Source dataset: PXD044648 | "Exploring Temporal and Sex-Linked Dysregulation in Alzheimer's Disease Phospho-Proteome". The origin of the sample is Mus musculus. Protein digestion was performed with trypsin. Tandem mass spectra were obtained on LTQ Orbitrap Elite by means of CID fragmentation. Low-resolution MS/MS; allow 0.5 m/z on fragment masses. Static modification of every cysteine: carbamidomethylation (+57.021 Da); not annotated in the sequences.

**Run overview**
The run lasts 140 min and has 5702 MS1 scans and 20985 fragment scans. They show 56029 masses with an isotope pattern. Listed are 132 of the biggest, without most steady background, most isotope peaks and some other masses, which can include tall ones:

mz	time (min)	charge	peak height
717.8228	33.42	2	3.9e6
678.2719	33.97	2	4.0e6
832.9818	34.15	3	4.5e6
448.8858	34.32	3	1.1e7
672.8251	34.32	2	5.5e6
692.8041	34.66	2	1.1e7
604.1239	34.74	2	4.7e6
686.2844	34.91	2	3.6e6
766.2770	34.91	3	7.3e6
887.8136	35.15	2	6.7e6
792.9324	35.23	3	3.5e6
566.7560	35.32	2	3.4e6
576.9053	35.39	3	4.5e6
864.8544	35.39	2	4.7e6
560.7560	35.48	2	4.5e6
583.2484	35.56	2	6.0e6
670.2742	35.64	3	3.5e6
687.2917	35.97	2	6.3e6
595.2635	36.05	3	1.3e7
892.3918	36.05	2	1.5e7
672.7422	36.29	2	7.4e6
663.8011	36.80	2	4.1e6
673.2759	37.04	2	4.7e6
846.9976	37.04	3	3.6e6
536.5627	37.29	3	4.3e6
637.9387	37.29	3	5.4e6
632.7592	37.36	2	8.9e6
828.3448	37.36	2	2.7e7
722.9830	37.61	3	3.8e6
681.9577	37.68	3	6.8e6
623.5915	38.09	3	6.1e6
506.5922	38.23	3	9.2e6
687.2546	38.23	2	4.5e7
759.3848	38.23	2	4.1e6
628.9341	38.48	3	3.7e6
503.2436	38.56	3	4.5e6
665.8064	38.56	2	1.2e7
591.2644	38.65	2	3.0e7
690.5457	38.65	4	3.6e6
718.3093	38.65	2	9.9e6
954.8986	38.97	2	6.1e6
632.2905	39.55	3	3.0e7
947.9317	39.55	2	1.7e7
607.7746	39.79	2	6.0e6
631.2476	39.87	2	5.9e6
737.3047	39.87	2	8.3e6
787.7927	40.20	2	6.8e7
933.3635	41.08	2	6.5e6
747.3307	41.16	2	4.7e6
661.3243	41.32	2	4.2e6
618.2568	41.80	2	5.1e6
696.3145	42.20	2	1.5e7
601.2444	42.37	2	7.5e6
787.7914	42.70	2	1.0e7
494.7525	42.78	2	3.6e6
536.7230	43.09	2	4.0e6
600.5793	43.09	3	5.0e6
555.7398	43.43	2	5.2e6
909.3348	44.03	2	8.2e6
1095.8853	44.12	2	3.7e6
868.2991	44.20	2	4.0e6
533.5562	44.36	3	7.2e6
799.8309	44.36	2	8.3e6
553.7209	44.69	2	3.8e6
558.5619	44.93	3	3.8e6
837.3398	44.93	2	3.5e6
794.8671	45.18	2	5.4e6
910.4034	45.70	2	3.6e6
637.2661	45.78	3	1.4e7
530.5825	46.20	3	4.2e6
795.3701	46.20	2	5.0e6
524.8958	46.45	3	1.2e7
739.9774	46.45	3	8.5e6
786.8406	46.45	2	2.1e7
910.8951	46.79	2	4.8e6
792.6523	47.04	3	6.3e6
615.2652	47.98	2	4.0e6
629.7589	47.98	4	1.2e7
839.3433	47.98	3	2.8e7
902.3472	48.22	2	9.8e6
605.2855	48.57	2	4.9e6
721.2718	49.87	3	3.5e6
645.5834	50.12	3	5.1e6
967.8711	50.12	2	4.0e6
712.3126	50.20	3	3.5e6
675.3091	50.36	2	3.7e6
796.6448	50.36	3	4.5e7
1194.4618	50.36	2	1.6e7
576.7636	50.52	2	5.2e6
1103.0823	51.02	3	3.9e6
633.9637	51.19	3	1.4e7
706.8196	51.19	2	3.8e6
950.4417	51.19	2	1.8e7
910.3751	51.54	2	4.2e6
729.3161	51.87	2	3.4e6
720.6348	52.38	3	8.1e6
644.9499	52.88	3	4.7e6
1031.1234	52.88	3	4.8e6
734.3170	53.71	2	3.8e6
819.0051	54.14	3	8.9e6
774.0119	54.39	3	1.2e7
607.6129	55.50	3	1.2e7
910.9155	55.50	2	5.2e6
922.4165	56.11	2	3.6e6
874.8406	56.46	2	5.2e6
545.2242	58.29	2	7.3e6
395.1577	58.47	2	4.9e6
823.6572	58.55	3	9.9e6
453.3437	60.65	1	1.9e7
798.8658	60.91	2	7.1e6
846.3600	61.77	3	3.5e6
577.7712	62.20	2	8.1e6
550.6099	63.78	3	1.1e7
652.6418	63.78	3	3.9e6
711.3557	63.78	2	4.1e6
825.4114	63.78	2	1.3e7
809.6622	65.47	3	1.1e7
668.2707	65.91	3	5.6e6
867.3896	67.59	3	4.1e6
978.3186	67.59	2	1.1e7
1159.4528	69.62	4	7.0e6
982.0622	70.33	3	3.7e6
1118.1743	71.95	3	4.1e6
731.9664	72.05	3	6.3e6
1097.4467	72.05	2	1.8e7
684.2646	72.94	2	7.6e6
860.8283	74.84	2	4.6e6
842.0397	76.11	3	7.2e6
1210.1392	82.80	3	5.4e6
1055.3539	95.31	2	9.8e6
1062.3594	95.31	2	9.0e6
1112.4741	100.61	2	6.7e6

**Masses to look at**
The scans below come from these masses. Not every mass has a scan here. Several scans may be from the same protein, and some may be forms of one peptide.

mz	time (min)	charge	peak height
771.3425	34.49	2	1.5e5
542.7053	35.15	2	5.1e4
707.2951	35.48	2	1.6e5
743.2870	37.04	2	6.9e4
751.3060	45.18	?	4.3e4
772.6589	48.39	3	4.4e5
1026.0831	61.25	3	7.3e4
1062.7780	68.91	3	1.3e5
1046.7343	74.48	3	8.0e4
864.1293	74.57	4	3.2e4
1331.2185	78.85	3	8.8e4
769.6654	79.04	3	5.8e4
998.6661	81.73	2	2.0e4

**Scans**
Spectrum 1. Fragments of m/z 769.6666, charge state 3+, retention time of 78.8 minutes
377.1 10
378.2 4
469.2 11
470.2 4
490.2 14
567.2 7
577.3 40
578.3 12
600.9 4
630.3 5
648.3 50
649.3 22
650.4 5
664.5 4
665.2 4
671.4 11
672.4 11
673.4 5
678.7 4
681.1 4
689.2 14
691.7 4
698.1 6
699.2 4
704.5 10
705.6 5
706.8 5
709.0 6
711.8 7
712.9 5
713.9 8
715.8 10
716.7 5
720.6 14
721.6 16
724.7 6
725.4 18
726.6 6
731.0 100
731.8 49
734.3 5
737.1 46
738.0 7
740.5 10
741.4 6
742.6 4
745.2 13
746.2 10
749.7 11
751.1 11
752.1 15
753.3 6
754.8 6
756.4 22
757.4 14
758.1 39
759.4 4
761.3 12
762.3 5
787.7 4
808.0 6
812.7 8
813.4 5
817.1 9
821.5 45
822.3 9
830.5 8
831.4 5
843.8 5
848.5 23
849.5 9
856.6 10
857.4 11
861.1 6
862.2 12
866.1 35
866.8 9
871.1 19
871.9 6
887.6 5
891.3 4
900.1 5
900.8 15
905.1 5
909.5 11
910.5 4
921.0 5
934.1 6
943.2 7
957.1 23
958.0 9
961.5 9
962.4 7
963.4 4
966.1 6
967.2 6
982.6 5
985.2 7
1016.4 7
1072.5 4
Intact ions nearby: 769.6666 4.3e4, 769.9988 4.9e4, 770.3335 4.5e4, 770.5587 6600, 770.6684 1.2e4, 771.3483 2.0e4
Ranked matches: {"GSPTGSS[Phospho]PNNAS[Phospho]ELSLASLTEK": 0.30, "GS[Phospho]PTGSSPNNAS[Phospho]ELSLASLTEK": 0.25, "GS[Phospho]PTGSS[Phospho]PNNASELSLASLTEK": 0.20, "GSPTGS[Phospho]SPNNAS[Phospho]ELSLASLTEK": 0.10}
The doubt is over which residue is modified.
Source protein: Cytospin-B (Specc1, Q5SXY1)
Peak assignments for the first candidate:
m/z 377.1: y3
m/z 469.2: b6-18
m/z 470.2: b6-18 13C
m/z 490.2: y4
m/z 577.3: y5
m/z 578.3: y5 13C
m/z 630.3: y6-18
m/z 648.3: y6
m/z 649.3: y6 13C
m/z 724.7: b15-98^2
m/z 737.1: parent-98^3
m/z 761.3: y7
m/z 762.3: y7 13C
m/z 821.5: b16-18^2
m/z 848.5: y8
m/z 849.5: y8 13C
m/z 866.1: b17^2
m/z 909.5: b18^2
m/z 957.1: b19-18^2
m/z 961.5: y9

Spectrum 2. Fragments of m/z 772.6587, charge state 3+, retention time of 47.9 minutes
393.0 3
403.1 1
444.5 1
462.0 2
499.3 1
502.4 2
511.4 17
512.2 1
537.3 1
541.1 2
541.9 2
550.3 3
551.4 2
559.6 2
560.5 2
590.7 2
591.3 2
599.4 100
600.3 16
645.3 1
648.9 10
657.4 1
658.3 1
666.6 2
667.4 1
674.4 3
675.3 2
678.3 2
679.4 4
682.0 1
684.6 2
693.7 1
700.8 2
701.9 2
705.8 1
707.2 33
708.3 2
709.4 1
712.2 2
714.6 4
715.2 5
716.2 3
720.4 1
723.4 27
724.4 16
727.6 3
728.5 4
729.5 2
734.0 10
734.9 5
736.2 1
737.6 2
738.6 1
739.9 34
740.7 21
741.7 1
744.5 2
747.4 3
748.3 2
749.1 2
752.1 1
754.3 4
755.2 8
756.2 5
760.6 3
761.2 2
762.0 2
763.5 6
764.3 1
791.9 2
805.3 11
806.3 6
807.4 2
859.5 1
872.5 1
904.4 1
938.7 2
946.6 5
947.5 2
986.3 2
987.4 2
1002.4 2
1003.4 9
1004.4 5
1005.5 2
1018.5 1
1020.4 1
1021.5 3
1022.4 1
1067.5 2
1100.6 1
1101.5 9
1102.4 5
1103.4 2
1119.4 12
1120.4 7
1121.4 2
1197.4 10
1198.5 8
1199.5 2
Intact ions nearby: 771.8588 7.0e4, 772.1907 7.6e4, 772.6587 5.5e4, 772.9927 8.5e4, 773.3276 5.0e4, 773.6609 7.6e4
Ranked matches: {"EKS[Phospho]PPDQSAVPNT[Phospho]PPST[Phospho]PVK": 0.65, "EKS[Phospho]PPDQSAVPNT[Phospho]PPS[Phospho]TPVK": 0.30}
The doubt is over which residue is modified.
Source protein: Alpha-adducin (Add1, Q9QYC0)
Peak assignments for the first candidate:
m/z 511.4: b10-98^2
m/z 550.3: y10-98^2
m/z 599.4: y10^2
m/z 648.9: y11^2
m/z 707.2: b13-98^2 or y7-98
m/z 734.0: b6
m/z 734.9: b6 13C
m/z 739.9: parent-98^3
m/z 805.3: y7
m/z 806.3: y7 13C
m/z 1003.4: b9-17
m/z 1004.4: b9-17 13C
m/z 1101.5: b10-18
m/z 1119.4: b10
m/z 1120.4: b10 13C
m/z 1197.4: y10

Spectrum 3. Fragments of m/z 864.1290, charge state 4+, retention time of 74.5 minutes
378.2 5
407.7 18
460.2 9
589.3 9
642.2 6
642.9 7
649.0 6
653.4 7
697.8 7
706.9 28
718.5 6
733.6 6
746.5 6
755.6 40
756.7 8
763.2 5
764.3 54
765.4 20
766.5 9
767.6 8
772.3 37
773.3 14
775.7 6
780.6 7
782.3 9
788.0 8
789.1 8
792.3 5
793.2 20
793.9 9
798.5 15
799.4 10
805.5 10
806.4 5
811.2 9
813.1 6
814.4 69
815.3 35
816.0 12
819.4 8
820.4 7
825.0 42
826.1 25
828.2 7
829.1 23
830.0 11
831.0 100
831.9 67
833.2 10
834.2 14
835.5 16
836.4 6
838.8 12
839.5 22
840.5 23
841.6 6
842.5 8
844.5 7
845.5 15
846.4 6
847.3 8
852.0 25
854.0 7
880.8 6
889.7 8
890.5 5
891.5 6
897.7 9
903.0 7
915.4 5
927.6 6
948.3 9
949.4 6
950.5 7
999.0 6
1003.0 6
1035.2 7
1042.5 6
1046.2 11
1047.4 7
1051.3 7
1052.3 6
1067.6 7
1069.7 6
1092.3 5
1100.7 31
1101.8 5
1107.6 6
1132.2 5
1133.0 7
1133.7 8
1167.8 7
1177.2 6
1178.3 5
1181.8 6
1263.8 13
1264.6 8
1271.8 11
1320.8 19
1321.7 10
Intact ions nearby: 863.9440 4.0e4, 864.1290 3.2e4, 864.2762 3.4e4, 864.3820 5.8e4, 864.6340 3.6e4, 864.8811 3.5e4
Ranked matches: {"S[Phospho]PPDQSAVPNT[Phospho]PPST[Phospho]PVKLEEDLPQEPTSR": 0.50, "S[Phospho]PPDQSAVPNT[Phospho]PPS[Phospho]TPVKLEEDLPQEPTSR": 0.25, "SPPDQS[Phospho]AVPNT[Phospho]PPST[Phospho]PVKLEEDLPQEPTSR": 0.10}
The doubt is over which residue is modified.
Source protein: Alpha-adducin (Add1, Q9QYC0), if the peptide is right
Peak assignments for the first candidate:
m/z 460.2: y4
m/z 589.3: y5
m/z 763.2: b7
m/z 764.3: b8-98
m/z 765.4: b8-98 13C
m/z 814.4: y7
m/z 815.3: y7 13C
m/z 927.6: y8
m/z 1042.5: y9
m/z 1100.7: y19^2
m/z 1271.8: b23-98^2
m/z 1320.8: b23^2

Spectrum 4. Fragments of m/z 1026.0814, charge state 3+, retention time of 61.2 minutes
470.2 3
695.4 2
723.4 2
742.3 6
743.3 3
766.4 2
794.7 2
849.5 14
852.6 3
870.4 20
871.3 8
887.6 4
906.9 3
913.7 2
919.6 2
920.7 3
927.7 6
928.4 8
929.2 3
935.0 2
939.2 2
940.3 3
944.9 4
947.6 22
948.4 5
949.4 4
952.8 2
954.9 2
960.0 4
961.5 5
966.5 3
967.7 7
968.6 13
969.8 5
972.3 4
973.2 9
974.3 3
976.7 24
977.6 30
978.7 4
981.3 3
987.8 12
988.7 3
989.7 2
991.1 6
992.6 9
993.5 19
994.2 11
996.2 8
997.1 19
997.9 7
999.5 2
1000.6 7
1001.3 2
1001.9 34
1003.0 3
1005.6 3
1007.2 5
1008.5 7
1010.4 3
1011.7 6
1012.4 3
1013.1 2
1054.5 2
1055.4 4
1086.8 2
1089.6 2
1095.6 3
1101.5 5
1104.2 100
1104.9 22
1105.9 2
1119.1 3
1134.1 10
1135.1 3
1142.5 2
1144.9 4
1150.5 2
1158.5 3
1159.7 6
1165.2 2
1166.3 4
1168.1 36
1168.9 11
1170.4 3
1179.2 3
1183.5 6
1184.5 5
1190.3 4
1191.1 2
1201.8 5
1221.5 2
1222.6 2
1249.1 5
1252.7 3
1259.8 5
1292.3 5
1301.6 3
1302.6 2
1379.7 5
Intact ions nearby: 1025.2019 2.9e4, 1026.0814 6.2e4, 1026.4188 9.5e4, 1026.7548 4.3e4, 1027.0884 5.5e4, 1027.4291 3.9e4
Ranked matches: {"VMDEPAVQPSEPVS[Phospho]PSCDYDTETDEAK": 0.60, "VMDEPAVQPSEPVSPSCDY[Phospho]DTETDEAK": 0.10, "VMDEPAVQPSEPVSPS[Phospho]CDYDTETDEAK": 0.05}
The doubt is over which residue is modified.
Source protein: Diacylglycerol kinase eta (Dgkh, D3YXJ0), if the peptide is right
Peak assignments for the first candidate:
m/z 742.3: b7
m/z 743.3: b7 13C
m/z 849.5: y14^2
m/z 870.4: b8
m/z 871.3: b8 13C
m/z 947.6: y16^2
m/z 993.5: parent-98^3
m/z 1104.2: y19^2
m/z 1168.1: y20^2
m/z 1183.5: b11
m/z 1184.5: b11 13C
m/z 1379.7: b13

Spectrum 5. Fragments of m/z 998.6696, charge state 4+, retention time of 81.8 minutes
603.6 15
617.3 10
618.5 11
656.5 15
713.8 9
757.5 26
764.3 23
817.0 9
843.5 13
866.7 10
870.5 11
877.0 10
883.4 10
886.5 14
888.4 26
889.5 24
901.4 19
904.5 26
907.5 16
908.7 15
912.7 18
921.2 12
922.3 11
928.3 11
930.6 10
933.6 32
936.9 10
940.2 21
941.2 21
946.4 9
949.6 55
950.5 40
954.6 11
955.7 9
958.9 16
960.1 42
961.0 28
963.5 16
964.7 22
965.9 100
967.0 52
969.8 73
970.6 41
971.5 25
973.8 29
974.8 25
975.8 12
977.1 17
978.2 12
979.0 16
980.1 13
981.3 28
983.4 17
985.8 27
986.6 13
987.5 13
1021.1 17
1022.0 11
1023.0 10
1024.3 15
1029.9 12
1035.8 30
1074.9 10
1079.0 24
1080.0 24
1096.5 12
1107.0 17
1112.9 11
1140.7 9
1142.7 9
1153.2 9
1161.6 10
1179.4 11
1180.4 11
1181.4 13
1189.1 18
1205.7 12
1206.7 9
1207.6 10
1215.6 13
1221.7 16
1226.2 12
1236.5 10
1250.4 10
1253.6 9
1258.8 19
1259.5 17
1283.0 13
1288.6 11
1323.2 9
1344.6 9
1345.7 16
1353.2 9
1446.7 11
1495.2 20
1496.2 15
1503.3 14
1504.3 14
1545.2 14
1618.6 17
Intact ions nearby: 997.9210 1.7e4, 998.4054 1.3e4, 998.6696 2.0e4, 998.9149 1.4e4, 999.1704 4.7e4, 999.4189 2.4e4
Ranked matches: {"IDEPNT[Phospho]PYHNM[Oxidation]IGDDEDAYSDSEGNEVMTPDILAK": 0.25, "IDEPNTPYHNM[Oxidation]IGDDEDAY[Phospho]SDSEGNEVMTPDILAK": 0.20, "IDEPNTPYHNM[Oxidation]IGDDEDAYS[Phospho]DSEGNEVMTPDILAK": 0.15, "IDEPNTPYHNM[Oxidation]IGDDEDAYSDS[Phospho]EGNEVMTPDILAK": 0.15}
The doubt is over which residue is modified.
Source protein: Protein phosphatase inhibitor 2 (Ppp1r2, Q9DCL8), if the peptide is right
Peak assignments for the first candidate:
m/z 656.5: y6
m/z 757.5: y7
m/z 888.4: y8
m/z 987.5: y9
m/z 1207.6: y22^2
m/z 1288.6: b22^2
m/z 1353.2: b23^2
m/z 1503.3: b26^2
m/z 1618.6: y15 or b28^2

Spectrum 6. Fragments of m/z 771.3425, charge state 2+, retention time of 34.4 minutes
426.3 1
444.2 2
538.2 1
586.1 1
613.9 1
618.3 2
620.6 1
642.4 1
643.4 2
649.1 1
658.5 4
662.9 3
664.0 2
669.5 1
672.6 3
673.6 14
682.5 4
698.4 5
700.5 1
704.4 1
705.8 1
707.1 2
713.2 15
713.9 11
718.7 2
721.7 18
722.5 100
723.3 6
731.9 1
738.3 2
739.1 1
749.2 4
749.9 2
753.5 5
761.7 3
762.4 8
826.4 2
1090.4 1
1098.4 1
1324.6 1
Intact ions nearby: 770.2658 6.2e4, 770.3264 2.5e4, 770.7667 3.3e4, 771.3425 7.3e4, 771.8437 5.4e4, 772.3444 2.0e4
Ranked matches: {"KRS[Phospho]PS[Phospho]PSPTPEAK": 0.60, "KRS[Phospho]PSPS[Phospho]PTPEAK": 0.25, "KRSPS[Phospho]PS[Phospho]PTPEAK": 0.05}
The doubt is over which residue is modified.
Source protein: SWI/SNF complex subunit SMARCC2 (Smarcc2, Q6PDG5)
Peak assignments for the first candidate:
m/z 618.3: b5-98
m/z 658.5: y12-98^2
m/z 662.9: b11^2
m/z 722.5: parent-98^2
m/z 762.4: parent-18^2
m/z 826.4: y8

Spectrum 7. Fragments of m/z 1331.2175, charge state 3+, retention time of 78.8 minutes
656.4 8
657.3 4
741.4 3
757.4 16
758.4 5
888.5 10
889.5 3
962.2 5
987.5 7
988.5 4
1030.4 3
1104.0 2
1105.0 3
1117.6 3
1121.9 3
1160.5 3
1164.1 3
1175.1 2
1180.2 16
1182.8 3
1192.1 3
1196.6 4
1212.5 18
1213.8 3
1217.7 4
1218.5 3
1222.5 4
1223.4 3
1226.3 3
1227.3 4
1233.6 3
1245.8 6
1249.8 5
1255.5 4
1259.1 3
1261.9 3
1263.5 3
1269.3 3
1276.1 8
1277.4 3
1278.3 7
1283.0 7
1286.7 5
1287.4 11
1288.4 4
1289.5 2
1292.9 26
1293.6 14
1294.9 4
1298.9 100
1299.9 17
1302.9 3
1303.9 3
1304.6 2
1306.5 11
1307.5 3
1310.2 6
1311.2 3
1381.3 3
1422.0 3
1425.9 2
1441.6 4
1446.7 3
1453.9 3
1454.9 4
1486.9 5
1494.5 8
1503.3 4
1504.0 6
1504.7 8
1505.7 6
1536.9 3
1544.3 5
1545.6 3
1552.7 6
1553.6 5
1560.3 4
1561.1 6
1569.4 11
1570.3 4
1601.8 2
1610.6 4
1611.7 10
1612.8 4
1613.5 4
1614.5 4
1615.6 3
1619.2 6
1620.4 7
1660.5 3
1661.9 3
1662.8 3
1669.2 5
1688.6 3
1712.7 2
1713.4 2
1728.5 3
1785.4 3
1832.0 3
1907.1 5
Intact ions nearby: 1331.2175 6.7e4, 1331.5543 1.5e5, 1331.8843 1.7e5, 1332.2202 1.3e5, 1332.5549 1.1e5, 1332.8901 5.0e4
Ranked matches: {"IDEPNTPYHNM[Oxidation]IGDDEDAYS[Phospho]DSEGNEVMTPDILAK": 0.55, "IDEPNTPYHNM[Oxidation]IGDDEDAYSDS[Phospho]EGNEVMTPDILAK": 0.20, "IDEPNT[Phospho]PYHNM[Oxidation]IGDDEDAYSDSEGNEVMTPDILAK": 0.10}
The doubt is over which residue is modified.
Source protein: Protein phosphatase inhibitor 2 (Ppp1r2, Q9DCL8)
Peak assignments for the first candidate:
m/z 656.4: y6
m/z 657.3: y6 13C
m/z 757.4: y7
m/z 758.4: y7 13C
m/z 888.5: y8
m/z 889.5: y8 13C
m/z 987.5: y9
m/z 988.5: y9 13C
m/z 1180.2: y31^3
m/z 1212.5: y32^3 or y11-18
m/z 1276.1: y23^2
m/z 1287.4: y12
m/z 1293.6: y34^3
m/z 1298.9: parent-98^3
m/z 1441.6: b12
m/z 1494.5: b26-17^2 or b26-18^2
m/z 1569.4: b28-98^2

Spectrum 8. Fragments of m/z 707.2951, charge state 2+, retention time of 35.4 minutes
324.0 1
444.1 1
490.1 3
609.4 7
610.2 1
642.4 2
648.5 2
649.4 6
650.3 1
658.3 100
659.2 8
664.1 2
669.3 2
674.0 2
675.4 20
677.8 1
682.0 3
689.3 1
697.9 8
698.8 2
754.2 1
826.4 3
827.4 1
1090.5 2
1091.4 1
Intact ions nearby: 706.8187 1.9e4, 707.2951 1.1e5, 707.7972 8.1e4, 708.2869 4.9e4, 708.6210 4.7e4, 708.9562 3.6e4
Ranked matches: {"RS[Phospho]PS[Phospho]PSPTPEAK": 0.75}
Source protein: SWI/SNF complex subunit SMARCC2 (Smarcc2, Q6PDG5), if the peptide is right
Peak assignments:
m/z 490.1: b4-98
m/z 642.4: y6
m/z 658.3: parent-98^2
m/z 697.9: parent-18^2
m/z 754.2: b6-18
m/z 826.4: y8
m/z 827.4: y8 13C
m/z 1090.5: y10
m/z 1091.4: y10 13C

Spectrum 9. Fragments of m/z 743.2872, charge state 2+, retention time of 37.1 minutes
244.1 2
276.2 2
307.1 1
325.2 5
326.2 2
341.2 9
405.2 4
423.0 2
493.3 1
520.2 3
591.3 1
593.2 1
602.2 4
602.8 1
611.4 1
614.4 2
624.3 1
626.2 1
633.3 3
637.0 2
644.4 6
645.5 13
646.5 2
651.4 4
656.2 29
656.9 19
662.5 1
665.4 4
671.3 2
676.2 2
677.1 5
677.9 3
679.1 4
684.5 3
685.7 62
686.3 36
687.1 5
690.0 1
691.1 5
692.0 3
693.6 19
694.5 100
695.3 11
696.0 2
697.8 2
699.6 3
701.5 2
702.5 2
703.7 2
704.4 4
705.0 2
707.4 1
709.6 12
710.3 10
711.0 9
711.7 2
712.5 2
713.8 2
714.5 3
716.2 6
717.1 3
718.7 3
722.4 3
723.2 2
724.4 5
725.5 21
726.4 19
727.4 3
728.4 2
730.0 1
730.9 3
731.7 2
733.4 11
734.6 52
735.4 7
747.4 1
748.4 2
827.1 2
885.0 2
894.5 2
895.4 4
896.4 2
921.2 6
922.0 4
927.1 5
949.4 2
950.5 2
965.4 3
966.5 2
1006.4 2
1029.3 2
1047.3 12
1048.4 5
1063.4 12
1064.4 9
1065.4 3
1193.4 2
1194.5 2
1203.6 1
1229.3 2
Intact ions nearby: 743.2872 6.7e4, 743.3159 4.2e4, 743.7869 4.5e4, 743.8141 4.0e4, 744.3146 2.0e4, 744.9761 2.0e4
Ranked matches: {"SPGT[Phospho]PAGEGSGS[Phospho]PPK": 0.70, "S[Phospho]PGTPAGEGSGS[Phospho]PPK": 0.25}
The doubt is over which residue is modified.
Source protein: Alpha-adducin (Add1, Q9QYC0)
Peak assignments for the first candidate:
m/z 325.2: b4-98
m/z 341.2: y3
m/z 405.2: b4-18
m/z 493.3: b6-98
m/z 520.2: b5
m/z 611.4: y7-98
m/z 694.5: parent-98^2
m/z 709.6: y7
m/z 734.6: parent-18^2
m/z 895.4: y9
m/z 896.4: y9 13C
m/z 921.2: b10
m/z 949.4: y10-17
m/z 965.4: y11-98
m/z 1047.3: b12-98
m/z 1048.4: b12-98 13C
m/z 1063.4: y11
m/z 1064.4: y11 13C
m/z 1203.6: y13-98

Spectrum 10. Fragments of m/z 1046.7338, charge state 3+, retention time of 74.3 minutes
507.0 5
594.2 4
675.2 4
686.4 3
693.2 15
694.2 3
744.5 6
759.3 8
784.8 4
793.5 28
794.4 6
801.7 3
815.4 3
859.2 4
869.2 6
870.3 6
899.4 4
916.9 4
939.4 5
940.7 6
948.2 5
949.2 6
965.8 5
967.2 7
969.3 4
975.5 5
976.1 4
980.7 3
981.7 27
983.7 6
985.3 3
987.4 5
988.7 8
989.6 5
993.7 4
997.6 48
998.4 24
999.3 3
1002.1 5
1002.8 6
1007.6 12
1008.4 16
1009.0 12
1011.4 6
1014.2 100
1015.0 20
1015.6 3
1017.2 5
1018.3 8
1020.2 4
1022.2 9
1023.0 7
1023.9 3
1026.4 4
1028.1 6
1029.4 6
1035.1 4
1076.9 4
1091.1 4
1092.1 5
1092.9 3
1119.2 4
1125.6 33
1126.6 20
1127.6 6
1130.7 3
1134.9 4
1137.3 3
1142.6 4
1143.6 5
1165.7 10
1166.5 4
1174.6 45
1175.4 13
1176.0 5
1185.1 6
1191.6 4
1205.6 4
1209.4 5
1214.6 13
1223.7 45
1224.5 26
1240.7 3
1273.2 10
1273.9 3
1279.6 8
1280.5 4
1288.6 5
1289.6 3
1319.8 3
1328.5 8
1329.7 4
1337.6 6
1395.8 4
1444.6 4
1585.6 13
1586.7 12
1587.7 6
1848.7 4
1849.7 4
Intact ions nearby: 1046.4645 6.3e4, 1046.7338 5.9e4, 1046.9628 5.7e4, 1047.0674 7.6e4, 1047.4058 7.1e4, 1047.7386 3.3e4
Ranked matches: no confident match

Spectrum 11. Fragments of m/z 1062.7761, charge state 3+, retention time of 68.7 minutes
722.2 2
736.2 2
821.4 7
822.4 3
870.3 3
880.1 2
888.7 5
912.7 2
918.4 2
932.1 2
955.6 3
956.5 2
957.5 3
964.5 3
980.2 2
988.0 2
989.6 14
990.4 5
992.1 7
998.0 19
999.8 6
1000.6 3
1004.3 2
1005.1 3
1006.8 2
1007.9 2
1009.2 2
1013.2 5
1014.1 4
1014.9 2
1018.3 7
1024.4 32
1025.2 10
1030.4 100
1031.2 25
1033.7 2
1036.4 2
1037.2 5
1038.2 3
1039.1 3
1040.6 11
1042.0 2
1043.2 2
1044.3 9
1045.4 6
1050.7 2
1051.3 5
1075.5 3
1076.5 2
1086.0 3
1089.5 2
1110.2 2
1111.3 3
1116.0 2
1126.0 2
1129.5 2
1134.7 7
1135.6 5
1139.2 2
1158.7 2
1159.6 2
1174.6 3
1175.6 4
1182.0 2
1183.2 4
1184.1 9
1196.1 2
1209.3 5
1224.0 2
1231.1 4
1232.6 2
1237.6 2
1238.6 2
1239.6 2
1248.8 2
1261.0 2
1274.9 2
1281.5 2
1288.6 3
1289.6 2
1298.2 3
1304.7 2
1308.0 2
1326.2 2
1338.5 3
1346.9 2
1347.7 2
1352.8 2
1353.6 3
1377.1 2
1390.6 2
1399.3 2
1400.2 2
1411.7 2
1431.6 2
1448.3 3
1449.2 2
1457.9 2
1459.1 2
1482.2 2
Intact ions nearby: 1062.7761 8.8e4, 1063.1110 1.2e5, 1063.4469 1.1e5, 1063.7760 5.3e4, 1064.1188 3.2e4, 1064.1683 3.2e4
Ranked matches: {"KYSDVEVPASVTGHSFASDGDS[Phospho]GTCS[Phospho]PLR": 0.70, "KYSDVEVPASVTGHSFASDGDSGT[Phospho]CS[Phospho]PLR": 0.15, "KYSDVEVPASVTGHSFASDGDS[Phospho]GT[Phospho]CSPLR": 0.05}
The doubt is over which residue is modified.
Source protein: Alpha-adducin (Add1, Q9QYC0)
Peak assignments for the first candidate:
m/z 821.4: b7
m/z 822.4: b7 13C
m/z 870.3: y7
m/z 989.6: b19^2 or b9
m/z 1030.4: parent-98^3
m/z 1037.2: y8
m/z 1038.2: y8 13C
m/z 1110.2: b22-98^2
m/z 1111.3: y10-98
m/z 1175.6: b11
m/z 1209.3: y10

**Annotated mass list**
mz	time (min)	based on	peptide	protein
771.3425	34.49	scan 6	KRS[Phospho]PS[Phospho]PSPTPEAK (site uncertain)	Smarcc2
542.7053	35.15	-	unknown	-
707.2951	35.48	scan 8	RS[Phospho]PS[Phospho]PSPTPEAK (uncertain)	Smarcc2, if the peptide is right
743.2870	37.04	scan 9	SPGT[Phospho]PAGEGSGS[Phospho]PPK (site uncertain)	Add1
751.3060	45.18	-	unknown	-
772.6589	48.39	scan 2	EKS[Phospho]PPDQSAVPNT[Phospho]PPST[Phospho]PVK (site uncertain)	Add1
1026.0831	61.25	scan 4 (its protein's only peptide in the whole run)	VMDEPAVQPSEPVS[Phospho]PSCDYDTETDEAK (uncertain)	Dgkh, if the peptide is right (rests on one peptide)
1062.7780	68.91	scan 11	KYSDVEVPASVTGHSFASDGDS[Phospho]GTCS[Phospho]PLR (site uncertain)	Add1
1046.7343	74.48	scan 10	unknown	-
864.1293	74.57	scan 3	S[Phospho]PPDQSAVPNT[Phospho]PPST[Phospho]PVKLEEDLPQEPTSR (only a guess)	Add1, if the peptide is right
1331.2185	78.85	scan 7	IDEPNTPYHNM[Oxidation]IGDDEDAYS[Phospho]DSEGNEVMTPDILAK (site uncertain)	Ppp1r2
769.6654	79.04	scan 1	GSPTGSS[Phospho]PNNAS[Phospho]ELSLASLTEK (site uncertain)	Specc1
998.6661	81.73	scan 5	IDEPNT[Phospho]PYHNM[Oxidation]IGDDEDAYSDSEGNEVMTPDILAK (only a guess)	Ppp1r2, if the peptide is right

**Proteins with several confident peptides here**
- Scans 2, 9 and 11: 3 peptides of Alpha-adducin (Add1, Q9QYC0). These scans cover residues 355-369, 406-434 and 598-617 of its 735 residues. Scan 3 may belong here too.